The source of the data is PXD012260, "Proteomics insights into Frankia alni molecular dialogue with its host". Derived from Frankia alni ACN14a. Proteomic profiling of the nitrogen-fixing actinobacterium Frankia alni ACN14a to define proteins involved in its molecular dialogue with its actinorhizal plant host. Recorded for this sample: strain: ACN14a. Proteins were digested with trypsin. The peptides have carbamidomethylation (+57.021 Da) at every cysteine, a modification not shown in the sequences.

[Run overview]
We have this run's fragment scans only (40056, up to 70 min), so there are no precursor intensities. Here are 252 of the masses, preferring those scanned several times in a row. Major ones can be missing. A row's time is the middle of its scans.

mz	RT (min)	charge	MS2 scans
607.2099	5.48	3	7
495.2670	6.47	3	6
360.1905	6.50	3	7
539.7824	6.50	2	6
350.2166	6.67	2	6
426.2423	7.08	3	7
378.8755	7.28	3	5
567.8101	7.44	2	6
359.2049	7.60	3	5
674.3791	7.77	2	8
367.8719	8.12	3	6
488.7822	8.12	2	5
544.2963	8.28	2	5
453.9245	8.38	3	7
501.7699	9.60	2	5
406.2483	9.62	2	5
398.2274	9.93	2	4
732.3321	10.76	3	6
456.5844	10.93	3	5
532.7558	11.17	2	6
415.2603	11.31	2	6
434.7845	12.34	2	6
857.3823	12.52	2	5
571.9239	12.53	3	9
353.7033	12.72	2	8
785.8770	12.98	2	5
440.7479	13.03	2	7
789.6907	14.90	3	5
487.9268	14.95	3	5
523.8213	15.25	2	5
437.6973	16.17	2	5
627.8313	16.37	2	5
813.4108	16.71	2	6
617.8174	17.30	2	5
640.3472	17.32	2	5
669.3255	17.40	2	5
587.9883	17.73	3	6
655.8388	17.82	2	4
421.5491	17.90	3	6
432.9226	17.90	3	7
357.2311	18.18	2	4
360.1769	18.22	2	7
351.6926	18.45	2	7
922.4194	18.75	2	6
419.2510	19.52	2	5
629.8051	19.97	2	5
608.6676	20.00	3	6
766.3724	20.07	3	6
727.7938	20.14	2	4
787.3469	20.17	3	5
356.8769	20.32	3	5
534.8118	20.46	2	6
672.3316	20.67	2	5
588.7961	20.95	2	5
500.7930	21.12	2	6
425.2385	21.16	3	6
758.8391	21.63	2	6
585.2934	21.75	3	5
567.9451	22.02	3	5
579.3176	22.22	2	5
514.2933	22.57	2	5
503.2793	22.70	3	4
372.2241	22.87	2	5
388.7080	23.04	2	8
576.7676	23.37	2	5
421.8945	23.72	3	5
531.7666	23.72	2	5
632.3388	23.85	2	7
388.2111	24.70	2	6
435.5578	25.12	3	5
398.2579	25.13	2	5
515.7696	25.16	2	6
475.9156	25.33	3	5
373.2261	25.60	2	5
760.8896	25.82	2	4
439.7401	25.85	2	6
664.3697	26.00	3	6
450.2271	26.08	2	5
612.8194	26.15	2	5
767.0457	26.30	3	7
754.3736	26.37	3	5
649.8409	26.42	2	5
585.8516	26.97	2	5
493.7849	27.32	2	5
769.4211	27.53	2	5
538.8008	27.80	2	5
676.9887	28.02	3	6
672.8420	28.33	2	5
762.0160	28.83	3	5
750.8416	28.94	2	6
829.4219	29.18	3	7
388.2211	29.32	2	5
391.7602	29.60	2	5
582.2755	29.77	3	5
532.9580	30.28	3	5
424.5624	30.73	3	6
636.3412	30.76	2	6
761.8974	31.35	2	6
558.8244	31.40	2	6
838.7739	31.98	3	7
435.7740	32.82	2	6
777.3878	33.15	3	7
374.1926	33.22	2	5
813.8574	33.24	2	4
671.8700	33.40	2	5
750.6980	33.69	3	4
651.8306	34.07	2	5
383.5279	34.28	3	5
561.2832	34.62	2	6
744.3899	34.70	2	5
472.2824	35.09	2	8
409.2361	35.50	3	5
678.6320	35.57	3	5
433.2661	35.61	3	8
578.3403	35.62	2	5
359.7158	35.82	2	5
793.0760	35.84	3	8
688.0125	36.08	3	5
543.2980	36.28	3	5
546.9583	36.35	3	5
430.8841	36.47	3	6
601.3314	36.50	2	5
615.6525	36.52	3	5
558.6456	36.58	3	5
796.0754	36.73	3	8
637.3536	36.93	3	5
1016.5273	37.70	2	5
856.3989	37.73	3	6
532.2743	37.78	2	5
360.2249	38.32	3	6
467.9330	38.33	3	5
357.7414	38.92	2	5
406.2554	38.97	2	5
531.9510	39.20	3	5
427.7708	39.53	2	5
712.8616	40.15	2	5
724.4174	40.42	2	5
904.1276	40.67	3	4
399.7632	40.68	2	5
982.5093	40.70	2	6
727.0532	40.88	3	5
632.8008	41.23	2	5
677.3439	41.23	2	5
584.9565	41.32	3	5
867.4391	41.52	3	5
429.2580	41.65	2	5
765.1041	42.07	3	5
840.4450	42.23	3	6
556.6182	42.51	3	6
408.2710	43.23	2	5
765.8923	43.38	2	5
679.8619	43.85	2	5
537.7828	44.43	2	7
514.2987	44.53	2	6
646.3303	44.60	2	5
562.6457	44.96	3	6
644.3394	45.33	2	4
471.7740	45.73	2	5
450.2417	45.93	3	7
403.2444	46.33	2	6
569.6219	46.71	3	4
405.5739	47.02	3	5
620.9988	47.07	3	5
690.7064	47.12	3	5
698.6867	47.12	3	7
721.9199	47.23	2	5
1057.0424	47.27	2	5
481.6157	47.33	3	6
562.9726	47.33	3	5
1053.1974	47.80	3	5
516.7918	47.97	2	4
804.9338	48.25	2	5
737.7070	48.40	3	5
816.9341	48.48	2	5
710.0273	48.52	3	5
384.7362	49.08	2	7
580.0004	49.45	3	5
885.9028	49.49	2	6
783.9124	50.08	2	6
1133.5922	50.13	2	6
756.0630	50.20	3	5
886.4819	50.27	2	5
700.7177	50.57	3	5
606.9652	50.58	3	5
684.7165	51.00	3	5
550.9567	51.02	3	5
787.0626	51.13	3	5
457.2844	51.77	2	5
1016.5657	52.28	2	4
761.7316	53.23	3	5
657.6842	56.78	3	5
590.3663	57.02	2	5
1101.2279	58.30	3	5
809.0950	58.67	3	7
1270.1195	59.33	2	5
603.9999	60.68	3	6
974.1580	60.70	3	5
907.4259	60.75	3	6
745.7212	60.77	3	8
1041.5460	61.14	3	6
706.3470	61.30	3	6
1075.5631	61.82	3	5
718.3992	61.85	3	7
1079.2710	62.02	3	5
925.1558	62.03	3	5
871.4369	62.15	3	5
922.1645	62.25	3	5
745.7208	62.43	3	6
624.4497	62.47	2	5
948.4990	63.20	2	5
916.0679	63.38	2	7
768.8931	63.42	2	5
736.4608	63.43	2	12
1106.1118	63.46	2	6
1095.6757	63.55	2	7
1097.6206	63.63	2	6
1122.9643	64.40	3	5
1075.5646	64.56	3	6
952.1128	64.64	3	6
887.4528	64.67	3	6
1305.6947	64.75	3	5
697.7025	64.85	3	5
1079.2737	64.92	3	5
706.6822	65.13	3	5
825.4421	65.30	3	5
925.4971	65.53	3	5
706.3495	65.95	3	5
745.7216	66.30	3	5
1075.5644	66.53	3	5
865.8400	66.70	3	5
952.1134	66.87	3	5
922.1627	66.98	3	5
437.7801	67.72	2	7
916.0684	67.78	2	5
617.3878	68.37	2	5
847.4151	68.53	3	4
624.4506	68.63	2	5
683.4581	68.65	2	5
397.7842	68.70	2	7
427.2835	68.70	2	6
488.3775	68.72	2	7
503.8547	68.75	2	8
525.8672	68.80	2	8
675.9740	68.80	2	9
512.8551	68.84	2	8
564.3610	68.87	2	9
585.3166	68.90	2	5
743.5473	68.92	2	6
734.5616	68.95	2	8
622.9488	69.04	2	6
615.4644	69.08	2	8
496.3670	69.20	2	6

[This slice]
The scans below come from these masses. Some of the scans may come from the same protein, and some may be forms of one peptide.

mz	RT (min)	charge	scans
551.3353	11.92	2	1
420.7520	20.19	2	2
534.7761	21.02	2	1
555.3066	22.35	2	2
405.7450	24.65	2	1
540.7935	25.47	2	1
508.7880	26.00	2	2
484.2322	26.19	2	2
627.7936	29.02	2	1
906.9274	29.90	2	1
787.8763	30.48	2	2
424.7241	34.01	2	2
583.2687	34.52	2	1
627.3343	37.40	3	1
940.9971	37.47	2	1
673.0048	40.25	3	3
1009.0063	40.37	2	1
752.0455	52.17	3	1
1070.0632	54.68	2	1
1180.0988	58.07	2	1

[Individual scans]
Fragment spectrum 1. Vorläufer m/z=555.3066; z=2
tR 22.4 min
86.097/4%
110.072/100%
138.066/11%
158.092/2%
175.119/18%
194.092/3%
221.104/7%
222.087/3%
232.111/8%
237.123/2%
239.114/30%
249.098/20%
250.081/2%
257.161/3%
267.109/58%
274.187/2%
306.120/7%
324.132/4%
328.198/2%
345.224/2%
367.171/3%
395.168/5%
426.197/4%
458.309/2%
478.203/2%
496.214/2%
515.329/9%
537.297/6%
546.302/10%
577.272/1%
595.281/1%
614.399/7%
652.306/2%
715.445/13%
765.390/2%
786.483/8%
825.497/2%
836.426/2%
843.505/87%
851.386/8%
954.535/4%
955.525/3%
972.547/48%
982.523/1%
Ions assigned: 175.119: y1 | 274.187: y2 | 345.224: y3 | 458.309: y4 | 515.329: y5 | 614.399: y6 | 715.445: y7 | 786.483: y8 | 843.505: y9 | 972.547: y10 | 267.109: b2 | 324.132: b3 | 395.168: b4 | 496.214: b5 | 595.281: b6 | 652.306: b7 | 765.390: b8 | 836.426: b9 | 158.092: y1-NH3 | 257.161: y2-NH3 | 328.198: y3-NH3 | 825.497: y9-H2O | 954.535: y10-H2O | 955.525: y10-NH3 | 249.098: b2-H2O | 306.120: b3-H2O | 478.203: b5-H2O | 577.272: b6-H2O | 239.114: a2 | 367.171: a4 | 546.302: parent-H2O^2 | 86.097: L/I immonium | 110.072: H immonium
Proposed peptide: HEGATVGLAVR - 0.99

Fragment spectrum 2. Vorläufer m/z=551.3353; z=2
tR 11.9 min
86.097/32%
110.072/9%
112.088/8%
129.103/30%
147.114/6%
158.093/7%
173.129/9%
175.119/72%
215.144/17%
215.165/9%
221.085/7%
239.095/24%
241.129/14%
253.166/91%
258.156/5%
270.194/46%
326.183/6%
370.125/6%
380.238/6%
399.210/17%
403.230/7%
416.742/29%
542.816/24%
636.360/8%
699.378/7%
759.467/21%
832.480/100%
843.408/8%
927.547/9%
Ions assigned: 175.119: y1 | 636.360: y6 | 832.480: y8 | 416.742: y8^2 | 270.194: b2 | 759.467: b7 | 380.238: b7^2 | 927.547: b9 | 158.093: y1-NH3 | 326.183: y3-NH3 | 253.166: b2-NH3 | 542.816: parent-NH3^2 | 86.097: L/I immonium | 110.072: H immonium | 112.088: R-NH3 immonium
Proposed peptide: LRPVVGHPAR - 0.75; or something unlisted - 0.25

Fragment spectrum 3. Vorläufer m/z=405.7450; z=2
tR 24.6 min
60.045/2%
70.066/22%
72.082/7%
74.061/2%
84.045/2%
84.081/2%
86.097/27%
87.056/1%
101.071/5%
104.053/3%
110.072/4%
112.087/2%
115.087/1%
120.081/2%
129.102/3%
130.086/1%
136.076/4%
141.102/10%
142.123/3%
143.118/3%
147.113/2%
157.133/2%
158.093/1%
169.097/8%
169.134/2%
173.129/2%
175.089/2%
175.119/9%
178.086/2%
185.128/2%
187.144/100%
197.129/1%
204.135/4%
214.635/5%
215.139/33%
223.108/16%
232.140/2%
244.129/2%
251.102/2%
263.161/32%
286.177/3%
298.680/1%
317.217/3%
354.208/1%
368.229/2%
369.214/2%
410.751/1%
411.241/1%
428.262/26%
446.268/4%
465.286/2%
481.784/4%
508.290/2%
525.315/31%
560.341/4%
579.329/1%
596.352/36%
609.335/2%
Ions assigned: 175.119: y1 | 232.140: y2 | 428.262: y4 | 214.635: y4^2 | 525.315: y5 | 263.161: y5^2 | 596.352: y6 | 298.680: y6^2 | 215.139: b2 | 286.177: b3 | 158.093: y1-NH3 | 508.290: y5-NH3 | 579.329: y6-NH3 | 197.129: b2-H2O | 74.061: a1 | 187.144: a2 | 141.102: int. AP-CO | 157.133: int. IA-CO | 169.097: int. AP | 185.128: int. IA | 70.066: P immonium | 72.082: V immonium | 86.097: L/I immonium | 112.087: R-NH3 immonium
Proposed peptide: TIAPPVGR - 0.99

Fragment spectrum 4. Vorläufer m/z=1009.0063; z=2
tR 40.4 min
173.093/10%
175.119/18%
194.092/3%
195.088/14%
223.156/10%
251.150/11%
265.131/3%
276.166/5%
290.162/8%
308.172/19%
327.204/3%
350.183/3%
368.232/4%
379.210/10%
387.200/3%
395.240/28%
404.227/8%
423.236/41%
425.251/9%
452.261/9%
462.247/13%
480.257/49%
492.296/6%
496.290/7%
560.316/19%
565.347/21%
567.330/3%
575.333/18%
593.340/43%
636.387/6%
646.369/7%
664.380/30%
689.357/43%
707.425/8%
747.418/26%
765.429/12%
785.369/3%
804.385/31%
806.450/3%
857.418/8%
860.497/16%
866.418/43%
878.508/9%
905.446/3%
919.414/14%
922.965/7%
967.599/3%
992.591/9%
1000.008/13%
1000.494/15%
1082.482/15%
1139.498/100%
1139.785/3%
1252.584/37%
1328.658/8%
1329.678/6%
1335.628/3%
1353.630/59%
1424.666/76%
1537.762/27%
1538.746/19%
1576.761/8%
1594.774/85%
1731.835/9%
Ions assigned: 175.119: y1 | 276.166: y2 | 404.227: y3 | 560.316: y5 | 689.357: y6 | 804.385: y7 | 919.414: y8 | 1082.482: y9 | 1139.498: y10 | 1252.584: y11 | 1353.630: y12 | 1424.666: y13 | 1537.762: y14 | 1594.774: y15 | 1731.835: y16 | 866.418: y16^2 | 922.965: y17^2 | 173.093: b2 | 423.236: b4 | 480.257: b5 | 593.340: b6 | 664.380: b7 | 765.429: b8 | 878.508: b9 | 1328.658: b13 | 387.200: y3-NH3 | 1335.628: y12-H2O | 1576.761: y15-H2O | 857.418: y16-H2O^2 | 462.247: b5-H2O | 575.333: b6-H2O | 646.369: b7-H2O | 747.418: b8-H2O | 860.497: b9-H2O | 395.240: a4 | 452.261: a5 | 565.347: a6 | 636.387: a7 | 1000.008: parent-H2O^2 | 1000.494: parent-NH3^2 | 195.088: int. HG | 223.156: int. LH-CO | 251.150: int. LH | 308.172: int. LHG | 379.210: int. ALHG
Proposed peptide: TALHGLATIGYDDEGVQTR - 0.99

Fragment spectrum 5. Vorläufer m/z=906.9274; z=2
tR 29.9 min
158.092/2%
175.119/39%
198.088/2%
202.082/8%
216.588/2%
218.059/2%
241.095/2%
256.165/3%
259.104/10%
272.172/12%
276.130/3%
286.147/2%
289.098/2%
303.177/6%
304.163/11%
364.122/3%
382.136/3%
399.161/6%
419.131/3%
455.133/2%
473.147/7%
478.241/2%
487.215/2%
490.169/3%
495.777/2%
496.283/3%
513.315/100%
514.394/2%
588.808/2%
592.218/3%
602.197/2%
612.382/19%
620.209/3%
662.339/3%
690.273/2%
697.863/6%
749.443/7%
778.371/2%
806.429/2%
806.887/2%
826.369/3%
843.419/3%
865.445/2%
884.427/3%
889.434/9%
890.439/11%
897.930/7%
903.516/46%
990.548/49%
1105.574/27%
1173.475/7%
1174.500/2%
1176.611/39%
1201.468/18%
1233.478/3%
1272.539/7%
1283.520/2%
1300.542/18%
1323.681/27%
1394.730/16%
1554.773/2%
Ions assigned: 175.119: y1 | 303.177: y2 | 513.315: y4 | 612.382: y5 | 749.443: y6 | 903.516: y8 | 990.548: y9 | 495.777: y9^2 | 1105.574: y10 | 1176.611: y11 | 588.808: y11^2 | 1323.681: y12 | 662.339: y12^2 | 697.863: y13^2 | 202.082: b2 | 259.104: b3 | 419.131: b4 | 490.169: b5 | 1201.468: b12 | 1300.542: b13 | 158.092: y1-NH3 | 286.147: y2-NH3 | 496.283: y4-NH3 | 241.095: b3-H2O | 473.147: b5-NH3 | 620.209: b6-NH3 | 690.273: b7-H2O | 1283.520: b13-NH3 | 1173.475: a12 | 1272.539: a13 | 218.059: int. GC | 289.098: int. GCA
Proposed peptide: SNGCAFADSPGHVPIQR - 0.99

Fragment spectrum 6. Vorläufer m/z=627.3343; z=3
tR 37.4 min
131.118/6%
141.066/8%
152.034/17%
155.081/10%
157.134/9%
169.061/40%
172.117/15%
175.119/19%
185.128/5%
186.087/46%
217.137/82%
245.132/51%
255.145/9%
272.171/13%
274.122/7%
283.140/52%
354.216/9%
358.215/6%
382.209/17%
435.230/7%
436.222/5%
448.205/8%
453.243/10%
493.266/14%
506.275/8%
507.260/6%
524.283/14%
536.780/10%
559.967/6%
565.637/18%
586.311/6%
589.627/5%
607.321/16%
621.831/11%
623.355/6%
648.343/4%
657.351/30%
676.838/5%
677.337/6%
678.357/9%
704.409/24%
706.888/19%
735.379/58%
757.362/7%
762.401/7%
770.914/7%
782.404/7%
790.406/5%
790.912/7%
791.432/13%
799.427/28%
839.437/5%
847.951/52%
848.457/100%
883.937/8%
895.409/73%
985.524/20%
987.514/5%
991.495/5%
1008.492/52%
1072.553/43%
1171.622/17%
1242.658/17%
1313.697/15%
Ions assigned: 175.119: y1 | 704.409: y6 | 848.457: y8 | 985.524: y9 | 493.266: y9^2 | 1072.553: y10 | 536.780: y10^2 | 1171.622: y11 | 586.311: y11^2 | 1242.658: y12 | 621.831: y12^2 | 1313.697: y13 | 657.351: y13^2 | 706.888: y14^2 | 770.914: y15^2 | 799.427: y16^2 | 847.951: y17^2 | 565.637: y17^3 | 186.087: b2 | 283.140: b3 | 648.343: y13-H2O^2 | 762.401: y15-NH3^2 | 790.912: y16-NH3^2 | 839.437: y17-NH3^2 | 169.061: b2-NH3 | 255.145: a3 | 155.081: int. PG | 382.209: int. PGQV | 453.243: int. PGQVA | 524.283: int. PGQVAA
Proposed peptide: GQPGQVAAVSHGSPATLFR - 0.90
Probably co-isolated: MIICGATAYPR (2+, m/z 626.81): 245.132: b2 | 272.171: y2 | 358.215: b3 | 506.275: y4 | 607.321: y5 | 678.357: y6 | 735.379: y7 | 895.409: y8 | 1008.492: y9

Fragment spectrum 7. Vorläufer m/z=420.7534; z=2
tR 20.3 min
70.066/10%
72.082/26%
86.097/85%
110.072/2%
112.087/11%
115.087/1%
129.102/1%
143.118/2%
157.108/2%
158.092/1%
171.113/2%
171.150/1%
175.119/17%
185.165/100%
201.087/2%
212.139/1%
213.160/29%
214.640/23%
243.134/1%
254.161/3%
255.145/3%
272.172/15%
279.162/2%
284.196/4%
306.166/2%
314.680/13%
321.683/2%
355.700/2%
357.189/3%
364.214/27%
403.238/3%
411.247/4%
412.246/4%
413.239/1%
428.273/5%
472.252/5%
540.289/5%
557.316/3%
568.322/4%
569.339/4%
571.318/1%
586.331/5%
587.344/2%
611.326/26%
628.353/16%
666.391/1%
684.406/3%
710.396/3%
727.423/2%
Ions assigned: 175.119: y1 | 272.172: y2 | 428.273: y3 | 557.316: y4 | 279.162: y4^2 | 628.353: y5 | 314.680: y5^2 | 213.160: b2 | 284.196: b3 | 413.239: b4 | 569.339: b5 | 666.391: b6 | 157.108: y1-H2O | 158.092: y1-NH3 | 254.161: y2-H2O | 255.145: y2-NH3 | 411.247: y3-NH3 | 540.289: y4-NH3 | 611.326: y5-NH3 | 306.166: y5-NH3^2 | 185.165: a2 | 412.246: parent-NH3^2 | 201.087: int. AE | 357.189: int. AER | 70.066: P immonium | 72.082: V immonium | 86.097: L/I immonium | 112.087: R-NH3 immonium
Proposed peptide: VIAERPR - 0.65; or VIEARPR - 0.05; or IVEARPR - 0.05; or something unlisted - 0.25

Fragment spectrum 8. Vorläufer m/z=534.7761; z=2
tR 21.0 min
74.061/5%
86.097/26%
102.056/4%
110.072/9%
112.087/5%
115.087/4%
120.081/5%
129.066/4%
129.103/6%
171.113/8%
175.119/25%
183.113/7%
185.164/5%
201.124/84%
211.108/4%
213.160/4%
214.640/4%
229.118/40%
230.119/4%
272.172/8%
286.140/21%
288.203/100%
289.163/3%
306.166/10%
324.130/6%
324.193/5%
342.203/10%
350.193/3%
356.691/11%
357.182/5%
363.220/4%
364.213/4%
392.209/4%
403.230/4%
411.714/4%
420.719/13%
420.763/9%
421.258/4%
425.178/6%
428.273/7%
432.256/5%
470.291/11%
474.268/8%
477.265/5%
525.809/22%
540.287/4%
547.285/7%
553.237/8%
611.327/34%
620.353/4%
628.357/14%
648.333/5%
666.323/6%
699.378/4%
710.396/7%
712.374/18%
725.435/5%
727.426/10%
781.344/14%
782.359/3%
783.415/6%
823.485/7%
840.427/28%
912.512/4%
Ions assigned: 175.119: y1 | 288.203: y2 | 403.230: y3 | 474.268: y4 | 611.327: y5 | 306.166: y5^2 | 712.374: y6 | 356.691: y6^2 | 783.415: y7 | 392.209: y7^2 | 840.427: y8 | 420.719: y8^2 | 477.265: y9^2 | 229.118: b2 | 286.140: b3 | 666.323: b7 | 781.344: b8 | 411.714: y8-H2O^2 | 211.108: b2-H2O | 201.124: a2 | 129.066: int. GA | 171.113: int. LG | 324.130: int. HAD | 425.178: int. THAD | 74.061: T immonium | 86.097: L/I immonium | 110.072: H immonium | 112.087: R-NH3 immonium
Proposed peptide: DLGATHADIR - 0.99
Probably co-isolated: EVLVAERPR (2+, m/z 534.81): 272.172: y2 | 342.203: b3 | 428.273: y3 | 628.357: y5 | 727.426: y6

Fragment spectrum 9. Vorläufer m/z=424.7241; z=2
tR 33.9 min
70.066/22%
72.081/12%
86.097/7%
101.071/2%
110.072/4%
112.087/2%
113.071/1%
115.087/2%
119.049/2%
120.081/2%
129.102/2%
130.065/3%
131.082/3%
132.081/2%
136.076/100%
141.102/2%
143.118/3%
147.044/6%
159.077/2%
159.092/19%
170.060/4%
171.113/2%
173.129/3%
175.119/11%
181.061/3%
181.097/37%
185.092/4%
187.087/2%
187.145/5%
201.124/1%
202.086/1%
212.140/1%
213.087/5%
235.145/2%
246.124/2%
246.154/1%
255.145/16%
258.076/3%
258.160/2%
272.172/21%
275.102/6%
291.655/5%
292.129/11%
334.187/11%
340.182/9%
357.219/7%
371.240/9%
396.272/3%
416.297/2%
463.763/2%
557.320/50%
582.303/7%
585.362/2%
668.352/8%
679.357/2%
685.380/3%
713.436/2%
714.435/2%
Ions assigned: no ion series assigned
Proposed peptide: not identified

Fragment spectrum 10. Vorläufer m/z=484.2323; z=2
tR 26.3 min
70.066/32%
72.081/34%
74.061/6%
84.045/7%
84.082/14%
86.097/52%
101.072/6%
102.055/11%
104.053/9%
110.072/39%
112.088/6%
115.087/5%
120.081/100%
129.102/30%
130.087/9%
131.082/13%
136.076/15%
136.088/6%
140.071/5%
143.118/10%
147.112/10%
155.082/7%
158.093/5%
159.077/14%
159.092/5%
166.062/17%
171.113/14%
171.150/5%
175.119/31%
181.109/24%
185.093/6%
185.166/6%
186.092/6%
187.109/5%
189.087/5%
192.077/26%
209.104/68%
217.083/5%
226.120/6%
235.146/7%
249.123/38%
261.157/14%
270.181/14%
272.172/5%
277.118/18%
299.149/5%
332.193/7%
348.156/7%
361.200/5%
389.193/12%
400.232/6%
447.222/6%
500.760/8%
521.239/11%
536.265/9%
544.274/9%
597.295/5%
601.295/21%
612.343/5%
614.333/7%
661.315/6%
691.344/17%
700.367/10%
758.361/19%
Ions assigned: 147.112: y1 | 261.157: y2 | 521.239: y4 | 691.344: y6 | 277.118: b2 | 348.156: b3 | 447.222: b4 | 129.102: y1-H2O | 130.087: y1-NH3 | 249.123: a2 | 72.081: V immonium | 84.045: E-H2O immonium | 84.082: K-NH3 immonium | 102.055: E immonium | 104.053: M immonium | 120.081: F immonium
Proposed peptide: FEAVMENK - 0.99

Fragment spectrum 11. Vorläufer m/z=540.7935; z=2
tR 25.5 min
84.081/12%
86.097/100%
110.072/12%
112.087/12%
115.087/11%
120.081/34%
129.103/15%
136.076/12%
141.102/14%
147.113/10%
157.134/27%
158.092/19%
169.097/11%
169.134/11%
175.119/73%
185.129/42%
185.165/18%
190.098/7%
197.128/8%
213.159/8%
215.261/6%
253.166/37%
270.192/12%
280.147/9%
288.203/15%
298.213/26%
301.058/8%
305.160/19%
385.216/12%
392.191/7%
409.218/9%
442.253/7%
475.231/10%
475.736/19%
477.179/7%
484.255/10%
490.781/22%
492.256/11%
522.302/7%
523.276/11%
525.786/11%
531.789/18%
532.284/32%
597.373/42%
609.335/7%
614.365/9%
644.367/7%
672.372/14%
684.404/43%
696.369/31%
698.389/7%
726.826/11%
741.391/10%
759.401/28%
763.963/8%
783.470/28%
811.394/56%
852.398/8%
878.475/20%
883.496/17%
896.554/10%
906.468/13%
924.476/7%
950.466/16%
Ions assigned: 175.119: y1 | 409.218: y3 | 522.302: y4 | 609.335: y5 | 696.369: y6 | 811.394: y7 | 484.255: y8^2 | 270.192: b2 | 385.216: b3 | 280.147: b5^2 | 672.372: b6 | 759.401: b7 | 906.468: b8 | 158.092: y1-NH3 | 305.160: y2-NH3 | 392.191: y3-NH3 | 950.466: y8-NH3 | 475.736: y8-NH3^2 | 253.166: b2-NH3 | 741.391: b7-H2O | 878.475: a8 | 531.789: parent-H2O^2 | 532.284: parent-NH3^2 | 86.097: L/I immonium | 112.087: R-NH3 immonium | 120.081: F immonium
Proposed peptide: LRDSSLSFR - 0.99

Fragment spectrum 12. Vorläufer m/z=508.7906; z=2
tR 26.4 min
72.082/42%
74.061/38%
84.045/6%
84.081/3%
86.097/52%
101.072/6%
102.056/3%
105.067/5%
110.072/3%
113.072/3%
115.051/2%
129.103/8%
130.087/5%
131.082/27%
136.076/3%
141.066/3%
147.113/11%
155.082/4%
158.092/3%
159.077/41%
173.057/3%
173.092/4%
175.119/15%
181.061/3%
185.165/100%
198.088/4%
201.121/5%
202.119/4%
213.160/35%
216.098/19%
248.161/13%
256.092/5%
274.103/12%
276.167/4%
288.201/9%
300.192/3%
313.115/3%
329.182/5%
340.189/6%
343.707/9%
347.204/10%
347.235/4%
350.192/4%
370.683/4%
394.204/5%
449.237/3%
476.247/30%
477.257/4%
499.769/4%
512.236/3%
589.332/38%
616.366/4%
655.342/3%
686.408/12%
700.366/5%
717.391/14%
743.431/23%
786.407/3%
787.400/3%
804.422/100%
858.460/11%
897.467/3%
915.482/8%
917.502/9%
Ions assigned: 175.119: y1 | 276.167: y2 | 347.204: y3 | 476.247: y4 | 589.332: y5 | 717.391: y6 | 804.422: y7 | 917.502: y8 | 213.160: b2 | 300.192: b3 | 158.092: y1-NH3 | 700.366: y6-NH3 | 350.192: y6-H2O^2 | 786.407: y7-H2O | 787.400: y7-NH3 | 394.204: y7-NH3^2 | 185.165: a2 | 155.082: int. AT-H2O | 173.092: int. AT | 198.088: int. SQ-H2O | 216.098: int. SQ | 329.182: int. LSQ | 72.082: V immonium | 74.061: T immonium | 84.045: E-H2O immonium | 86.097: L/I immonium | 101.072: Q immonium | 102.056: E immonium
Proposed peptide: VLSQIEATR - 0.99

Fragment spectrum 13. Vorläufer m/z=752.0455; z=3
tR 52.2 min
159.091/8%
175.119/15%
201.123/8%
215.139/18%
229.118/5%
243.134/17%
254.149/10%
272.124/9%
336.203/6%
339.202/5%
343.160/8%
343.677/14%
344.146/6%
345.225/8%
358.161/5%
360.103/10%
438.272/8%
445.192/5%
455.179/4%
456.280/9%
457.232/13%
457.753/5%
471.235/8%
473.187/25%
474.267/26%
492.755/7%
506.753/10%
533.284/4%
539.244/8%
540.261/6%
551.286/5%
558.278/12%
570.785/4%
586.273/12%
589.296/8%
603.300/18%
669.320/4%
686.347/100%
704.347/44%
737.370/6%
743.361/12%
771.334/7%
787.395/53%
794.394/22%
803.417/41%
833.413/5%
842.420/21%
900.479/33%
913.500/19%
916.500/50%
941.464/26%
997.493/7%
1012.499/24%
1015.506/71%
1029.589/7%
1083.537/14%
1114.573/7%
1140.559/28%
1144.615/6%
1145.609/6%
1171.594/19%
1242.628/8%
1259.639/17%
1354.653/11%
Ions assigned: 175.119: y1 | 345.225: y3 | 474.267: y4 | 589.296: y5 | 686.347: y6 | 343.677: y6^2 | 787.395: y7 | 900.479: y8 | 1015.506: y9 | 1114.573: y10 | 1171.594: y11 | 1242.628: y12 | 336.203: b3 | 737.370: b7 | 794.394: b8 | 941.464: b9 | 471.235: b9^2 | 1012.499: b10 | 506.753: b10^2 | 1083.537: b11 | 1140.559: b12 | 570.785: b12^2 | 1354.653: b14 | 669.320: y6-NH3 | 997.493: y9-H2O | 533.284: b6-H2O | 201.123: int. DL-CO | 215.139: int. LT | 229.118: int. DL | 272.124: int. GVD | 343.160: int. AGVD | 159.091: W immonium
Proposed peptide: VVHGGTWGFAAGVDLTPDEAVR - 0.99

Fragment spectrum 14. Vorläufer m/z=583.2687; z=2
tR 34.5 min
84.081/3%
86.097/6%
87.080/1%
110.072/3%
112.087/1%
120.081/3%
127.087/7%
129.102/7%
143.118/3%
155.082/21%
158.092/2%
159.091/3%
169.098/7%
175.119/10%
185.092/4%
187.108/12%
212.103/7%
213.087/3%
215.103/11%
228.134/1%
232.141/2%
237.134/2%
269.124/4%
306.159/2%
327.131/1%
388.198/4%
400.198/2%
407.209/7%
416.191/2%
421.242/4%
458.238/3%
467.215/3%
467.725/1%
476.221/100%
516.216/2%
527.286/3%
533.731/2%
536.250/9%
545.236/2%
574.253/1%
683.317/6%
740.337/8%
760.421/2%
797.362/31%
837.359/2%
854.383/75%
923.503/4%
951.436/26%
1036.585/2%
Ions assigned: 175.119: y1 | 306.159: y2 | 407.209: y3 | 536.250: y4 | 683.317: y5 | 740.337: y6 | 797.362: y7 | 854.383: y8 | 951.436: y9 | 476.221: y9^2 | 533.731: y10^2 | 215.103: b2 | 158.092: y1-NH3 | 837.359: y8-NH3 | 467.215: y9-H2O^2 | 187.108: a2 | 127.087: int. PG-CO | 155.082: int. PG | 185.092: int. DP-CO | 212.103: int. PGG | 213.087: int. DP | 269.124: int. PGGG | 327.131: int. DPGG | 416.191: int. PGGGF | 545.236: int. PGGGFE | 112.087: R-NH3 immonium | 120.081: F immonium
Proposed peptide: VDPGGGFETMR - 0.99

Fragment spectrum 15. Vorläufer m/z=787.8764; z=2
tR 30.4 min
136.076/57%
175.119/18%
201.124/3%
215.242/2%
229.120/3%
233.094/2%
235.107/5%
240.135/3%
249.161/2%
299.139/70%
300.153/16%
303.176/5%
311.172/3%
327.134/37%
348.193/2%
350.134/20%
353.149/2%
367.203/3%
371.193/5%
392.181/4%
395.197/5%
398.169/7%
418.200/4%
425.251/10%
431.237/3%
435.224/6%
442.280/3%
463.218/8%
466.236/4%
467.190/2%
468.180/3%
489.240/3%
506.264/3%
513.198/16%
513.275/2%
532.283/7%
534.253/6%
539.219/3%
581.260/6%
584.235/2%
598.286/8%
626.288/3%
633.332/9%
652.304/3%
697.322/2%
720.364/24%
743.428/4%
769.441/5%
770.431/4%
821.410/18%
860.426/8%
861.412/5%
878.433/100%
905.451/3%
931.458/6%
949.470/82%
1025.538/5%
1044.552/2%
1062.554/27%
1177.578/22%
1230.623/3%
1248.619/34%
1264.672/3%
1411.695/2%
Ions assigned: 175.119: y1 | 303.176: y2 | 431.237: y3 | 532.283: y4 | 633.332: y5 | 720.364: y6 | 821.410: y7 | 878.433: y8 | 949.470: y9 | 1062.554: y10 | 1177.578: y11 | 1248.619: y12 | 327.134: b2 | 398.169: b3 | 513.198: b4 | 626.288: b5 | 697.322: b6 | 860.426: y8-H2O | 861.412: y8-NH3 | 931.458: y9-H2O | 466.236: y9-H2O^2 | 1044.552: y10-H2O | 299.139: a2 | 598.286: a5 | 201.124: int. DL-CO | 229.120: int. DL | 235.107: int. YA | 300.153: int. ADL | 350.134: int. YAD | 371.193: int. ADLA | 463.218: int. YADL | 136.076: Y immonium
Proposed peptide: YYADLAGTSTTQQR - 0.99

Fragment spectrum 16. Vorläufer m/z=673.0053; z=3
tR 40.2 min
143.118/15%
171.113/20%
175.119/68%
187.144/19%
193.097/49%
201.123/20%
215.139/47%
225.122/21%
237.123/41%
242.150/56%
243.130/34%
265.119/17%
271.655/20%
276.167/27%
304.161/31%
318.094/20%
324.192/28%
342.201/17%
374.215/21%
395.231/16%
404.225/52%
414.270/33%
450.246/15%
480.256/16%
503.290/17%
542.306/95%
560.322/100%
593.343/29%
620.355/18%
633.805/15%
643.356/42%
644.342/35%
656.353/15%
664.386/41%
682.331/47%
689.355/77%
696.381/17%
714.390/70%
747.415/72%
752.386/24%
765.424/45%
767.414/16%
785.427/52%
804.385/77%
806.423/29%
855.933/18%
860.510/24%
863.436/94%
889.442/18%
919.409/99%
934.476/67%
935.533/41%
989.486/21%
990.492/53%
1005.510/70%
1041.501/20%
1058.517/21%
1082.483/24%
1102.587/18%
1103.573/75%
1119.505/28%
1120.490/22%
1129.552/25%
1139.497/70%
The same neutral mass as scan 4, in a different charge state and at about the same time. Shared peaks include that scan's y2, y3, y5, y6, y7, y8, y9 and y10.
Ions assigned: 175.119: y1 | 276.167: y2 | 404.225: y3 | 503.290: y4 | 560.322: y5 | 689.355: y6 | 804.385: y7 | 919.409: y8 | 1082.483: y9 | 1139.497: y10 | 480.256: b5 | 593.343: b6 | 664.386: b7 | 765.424: b8 | 935.533: b10 | 542.306: y5-H2O | 271.655: y5-H2O^2 | 747.415: b8-H2O | 374.215: b8-H2O^2 | 860.510: b9-H2O | 143.118: int. GL-CO | 171.113: int. GL | 187.144: int. TI-CO | 215.139: int. TI | 242.150: int. GLA
Proposed peptide: TALHGLATIGYDDEGVQTR - 0.99
Probably co-isolated: M(ox)KIDANLSDDLAATPAGAAR (3+, m/z 673.00): 643.356: y7 | 714.390: y8 | 785.427: y9 | 889.442: b8 | 1119.505: b10

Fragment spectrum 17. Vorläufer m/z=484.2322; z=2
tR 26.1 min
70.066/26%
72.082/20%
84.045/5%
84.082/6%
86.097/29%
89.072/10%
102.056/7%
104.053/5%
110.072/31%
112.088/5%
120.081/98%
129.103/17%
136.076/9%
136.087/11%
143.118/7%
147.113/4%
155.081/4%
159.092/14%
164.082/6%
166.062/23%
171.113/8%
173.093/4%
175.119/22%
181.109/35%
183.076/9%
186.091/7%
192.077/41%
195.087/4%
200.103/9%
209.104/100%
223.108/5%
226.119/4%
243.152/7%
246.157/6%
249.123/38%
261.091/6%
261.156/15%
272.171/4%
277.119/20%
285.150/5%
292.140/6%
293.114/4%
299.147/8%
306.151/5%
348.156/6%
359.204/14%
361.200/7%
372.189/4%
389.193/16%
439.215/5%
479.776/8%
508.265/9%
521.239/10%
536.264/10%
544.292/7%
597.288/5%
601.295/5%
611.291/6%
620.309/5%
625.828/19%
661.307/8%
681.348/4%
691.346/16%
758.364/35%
The same precursor as scan 10 and at about the same time. Shared peaks include scan 10's b2, b3, y1, y2, y4 and y6.
Ions assigned: 147.113: y1 | 261.156: y2 | 521.239: y4 | 620.309: y5 | 691.346: y6 | 277.119: b2 | 348.156: b3 | 129.103: y1-H2O | 372.189: y3-H2O | 249.123: a2 | 72.082: V immonium | 84.045: E-H2O immonium | 84.082: K-NH3 immonium | 102.056: E immonium | 104.053: M immonium | 120.081: F immonium
Proposed peptide: FEAVMENK - 0.99

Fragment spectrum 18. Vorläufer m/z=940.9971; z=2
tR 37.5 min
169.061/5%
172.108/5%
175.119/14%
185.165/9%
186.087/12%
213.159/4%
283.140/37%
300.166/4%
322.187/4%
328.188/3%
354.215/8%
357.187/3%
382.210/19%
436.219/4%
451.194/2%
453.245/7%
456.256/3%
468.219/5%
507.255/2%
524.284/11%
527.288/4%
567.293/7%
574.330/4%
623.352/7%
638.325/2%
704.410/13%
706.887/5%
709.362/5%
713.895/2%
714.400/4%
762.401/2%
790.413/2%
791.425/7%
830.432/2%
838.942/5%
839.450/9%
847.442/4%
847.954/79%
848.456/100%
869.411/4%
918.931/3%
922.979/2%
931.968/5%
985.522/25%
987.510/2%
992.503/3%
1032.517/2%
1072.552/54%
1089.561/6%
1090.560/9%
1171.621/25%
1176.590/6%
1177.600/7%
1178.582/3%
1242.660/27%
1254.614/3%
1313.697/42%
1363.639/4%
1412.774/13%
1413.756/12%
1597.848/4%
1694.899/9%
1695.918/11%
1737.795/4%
Ions assigned: 175.119: y1 | 322.187: y2 | 704.410: y6 | 848.456: y8 | 985.522: y9 | 1072.552: y10 | 1171.621: y11 | 1242.660: y12 | 1313.697: y13 | 1412.774: y14 | 706.887: y14^2 | 1597.848: y16 | 1694.899: y17 | 847.954: y17^2 | 186.087: b2 | 283.140: b3 | 468.219: b5 | 567.293: b6 | 638.325: b7 | 709.362: b8 | 1032.517: b11 | 762.401: y15-NH3^2 | 838.942: y17-H2O^2 | 169.061: b2-NH3 | 451.194: b5-NH3 | 382.210: int. PGQV | 453.245: int. PGQVA | 524.284: int. PGQVAA | 839.450: y17-H2O^2 isotope
Proposed peptide: GQPGQVAAVSHGSPATLFR with an M+1 precursor - 0.99

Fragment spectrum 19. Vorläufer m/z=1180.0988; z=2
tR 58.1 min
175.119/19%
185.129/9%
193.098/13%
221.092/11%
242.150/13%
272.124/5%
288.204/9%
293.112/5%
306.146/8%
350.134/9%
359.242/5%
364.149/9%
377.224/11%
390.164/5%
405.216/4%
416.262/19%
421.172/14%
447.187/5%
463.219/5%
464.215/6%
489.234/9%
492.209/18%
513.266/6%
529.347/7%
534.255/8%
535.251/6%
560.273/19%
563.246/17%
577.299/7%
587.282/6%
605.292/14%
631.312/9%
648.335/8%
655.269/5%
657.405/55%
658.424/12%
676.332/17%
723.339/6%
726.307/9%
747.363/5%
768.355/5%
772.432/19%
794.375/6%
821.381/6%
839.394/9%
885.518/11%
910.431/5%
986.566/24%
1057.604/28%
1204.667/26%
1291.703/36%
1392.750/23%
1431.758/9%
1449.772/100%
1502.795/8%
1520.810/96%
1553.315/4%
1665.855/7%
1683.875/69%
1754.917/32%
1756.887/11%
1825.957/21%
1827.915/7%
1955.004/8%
Ions assigned: 175.119: y1 | 288.204: y2 | 359.242: y3 | 416.262: y4 | 529.347: y5 | 657.405: y6 | 772.432: y7 | 885.518: y8 | 986.566: y9 | 1057.604: y10 | 1204.667: y11 | 1291.703: y12 | 1392.750: y13 | 1449.772: y14 | 1520.810: y15 | 1683.875: y16 | 1754.917: y17 | 1825.957: y18 | 1955.004: y19 | 185.129: b2 | 242.150: b3 | 405.216: b4 | 534.255: b5 | 605.292: b6 | 676.332: b7 | 839.394: b8 | 910.431: b9 | 1431.758: y14-H2O | 1502.795: y15-H2O | 1665.855: y16-H2O | 587.282: b6-H2O | 821.381: b8-H2O | 577.299: a6 | 648.335: a7 | 193.098: int. GY-CO | 221.092: int. GY | 272.124: int. EAA | 293.112: int. YE | 306.146: int. AAY | 350.134: int. GYE | 364.149: int. YEA | 421.172: int. GYEA | 463.219: int. LGYE
Proposed peptide: ALGYEAAYAGTSFATLDQLGALR - 0.99

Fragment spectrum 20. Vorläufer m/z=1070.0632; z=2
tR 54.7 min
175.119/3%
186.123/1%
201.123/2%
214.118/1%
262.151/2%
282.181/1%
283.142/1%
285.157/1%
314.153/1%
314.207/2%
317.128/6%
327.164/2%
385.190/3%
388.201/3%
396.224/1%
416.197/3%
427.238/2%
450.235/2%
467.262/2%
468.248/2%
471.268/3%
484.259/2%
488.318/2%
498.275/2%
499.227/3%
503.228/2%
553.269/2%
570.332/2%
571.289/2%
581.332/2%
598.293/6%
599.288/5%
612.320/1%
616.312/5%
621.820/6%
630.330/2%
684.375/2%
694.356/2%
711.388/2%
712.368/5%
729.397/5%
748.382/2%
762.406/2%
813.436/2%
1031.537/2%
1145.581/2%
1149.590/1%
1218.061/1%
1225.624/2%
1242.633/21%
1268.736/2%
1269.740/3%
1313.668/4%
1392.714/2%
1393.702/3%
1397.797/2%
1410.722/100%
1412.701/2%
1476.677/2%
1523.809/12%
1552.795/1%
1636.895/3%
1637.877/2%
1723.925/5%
Ions assigned: 175.119: y1 | 262.151: y2 | 488.318: y4 | 1031.537: y9 | 1145.581: y11 | 1242.633: y12 | 621.820: y12^2 | 1313.668: y13 | 1410.722: y14 | 1523.809: y15 | 762.406: y15^2 | 1636.895: y16 | 1723.925: y17 | 317.128: b3 | 416.197: b4 | 503.228: b5 | 616.312: b6 | 729.397: b7 | 1393.702: b15 | 1392.714: y14-H2O | 599.288: b6-NH3 | 711.388: b7-H2O | 712.368: b7-NH3 | 388.201: a4 | 186.123: int. NV-CO | 201.123: int. SL | 214.118: int. NV | 282.181: int. LPA | 283.142: int. APGG | 285.157: int. ANV | 314.207: int. SLL
Proposed peptide: MANVSLLPAPGGPSTEELISR - 0.99

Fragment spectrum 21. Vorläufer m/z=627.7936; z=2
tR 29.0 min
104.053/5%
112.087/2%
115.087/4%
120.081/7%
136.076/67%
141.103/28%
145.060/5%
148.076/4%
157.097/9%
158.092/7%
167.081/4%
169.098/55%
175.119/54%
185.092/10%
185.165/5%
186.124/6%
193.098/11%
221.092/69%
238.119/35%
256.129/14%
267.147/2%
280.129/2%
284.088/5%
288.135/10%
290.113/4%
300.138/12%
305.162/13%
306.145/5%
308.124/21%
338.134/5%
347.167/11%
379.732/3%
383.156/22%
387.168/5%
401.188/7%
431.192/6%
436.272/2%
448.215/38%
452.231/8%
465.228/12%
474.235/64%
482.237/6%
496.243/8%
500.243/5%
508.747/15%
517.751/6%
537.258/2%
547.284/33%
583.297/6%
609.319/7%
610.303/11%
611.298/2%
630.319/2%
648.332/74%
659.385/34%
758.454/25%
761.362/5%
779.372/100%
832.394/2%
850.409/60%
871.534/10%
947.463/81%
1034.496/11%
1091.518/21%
Ions assigned: 175.119: y1 | 347.167: y3 | 448.215: y4 | 547.284: y5 | 648.332: y6 | 779.372: y7 | 850.409: y8 | 947.463: y9 | 474.235: y9^2 | 1034.496: y10 | 517.751: y10^2 | 1091.518: y11 | 221.092: b2 | 308.124: b3 | 158.092: y1-NH3 | 431.192: y4-NH3 | 630.319: y6-H2O | 761.362: y7-H2O | 832.394: y8-H2O | 465.228: y9-H2O^2 | 508.747: y10-H2O^2 | 537.258: y11-H2O^2 | 290.113: b3-H2O | 387.168: b4-H2O | 193.098: a2 | 280.129: a3 | 141.103: int. PA-CO | 145.060: int. GS | 157.097: int. SP-CO | 167.081: int. SP-H2O | 169.098: int. PA | 185.092: int. SP | 238.119: int. SPA-H2O | 256.129: int. SPA | 300.138: int. PAM | 401.188: int. PAMT | 104.053: M immonium | 112.087: R-NH3 immonium | 136.076: Y immonium
Proposed peptide: YGSPAMTVTGDR - 0.99

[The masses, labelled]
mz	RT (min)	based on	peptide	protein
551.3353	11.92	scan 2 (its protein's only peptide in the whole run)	LRPVVGHPAR (uncertain)	Uncharacterized protein (Q0RR52), if the peptide is right (rests on one peptide)
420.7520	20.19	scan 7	VIAERPR (uncertain)	-
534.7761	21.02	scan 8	DLGATHADIR	Uncharacterized protein (Q0RBG6)
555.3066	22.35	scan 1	HEGATVGLAVR	Uncharacterized protein (Q0RBG6)
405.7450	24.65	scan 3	TIAPPVGR	Uncharacterized protein (Q0RBG6)
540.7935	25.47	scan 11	LRDSSLSFR	Uncharacterized protein (Q0RBG6)
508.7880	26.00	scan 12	VLSQIEATR	Uncharacterized protein (Q0RBG6)
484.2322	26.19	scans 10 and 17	FEAVMENK	Uncharacterized protein (Q0RBG6)
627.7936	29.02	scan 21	YGSPAMTVTGDR	Uncharacterized protein (Q0RBG6)
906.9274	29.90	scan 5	SNGCAFADSPGHVPIQR	Uncharacterized protein (Q0RBG6)
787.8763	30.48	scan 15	YYADLAGTSTTQQR	Uncharacterized protein (Q0RBG6)
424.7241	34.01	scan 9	no label	-
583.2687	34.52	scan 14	VDPGGGFETMR	Uncharacterized protein (Q0RBG6)
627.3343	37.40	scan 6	GQPGQVAAVSHGSPATLFR	Uncharacterized protein (Q0RBG6)
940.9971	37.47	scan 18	GQPGQVAAVSHGSPATLFR with an M+1 precursor	Uncharacterized protein (Q0RBG6)
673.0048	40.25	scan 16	TALHGLATIGYDDEGVQTR	Uncharacterized protein (Q0RBG6)
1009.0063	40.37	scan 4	TALHGLATIGYDDEGVQTR	Uncharacterized protein (Q0RBG6)
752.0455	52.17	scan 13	VVHGGTWGFAAGVDLTPDEAVR	Uncharacterized protein (Q0RBG6)
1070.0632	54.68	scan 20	MANVSLLPAPGGPSTEELISR	Uncharacterized protein (Q0RBG6)
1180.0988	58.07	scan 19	ALGYEAAYAGTSFATLDQLGALR	Uncharacterized protein (Q0RBG6)

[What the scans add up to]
- Scans 1, 3, 4, 5, 6, 8, 10, 11, 12, 13, 14, 15, 16, 17, 18, 19, 20 and 21: 15 peptides of Uncharacterized protein (FRAAL6597, Q0RBG6). These scans cover residues 82-91, 95-103, 111-143, 216-237, 240-267, 334-387, 419-456 and 533-551 of its 564 residues.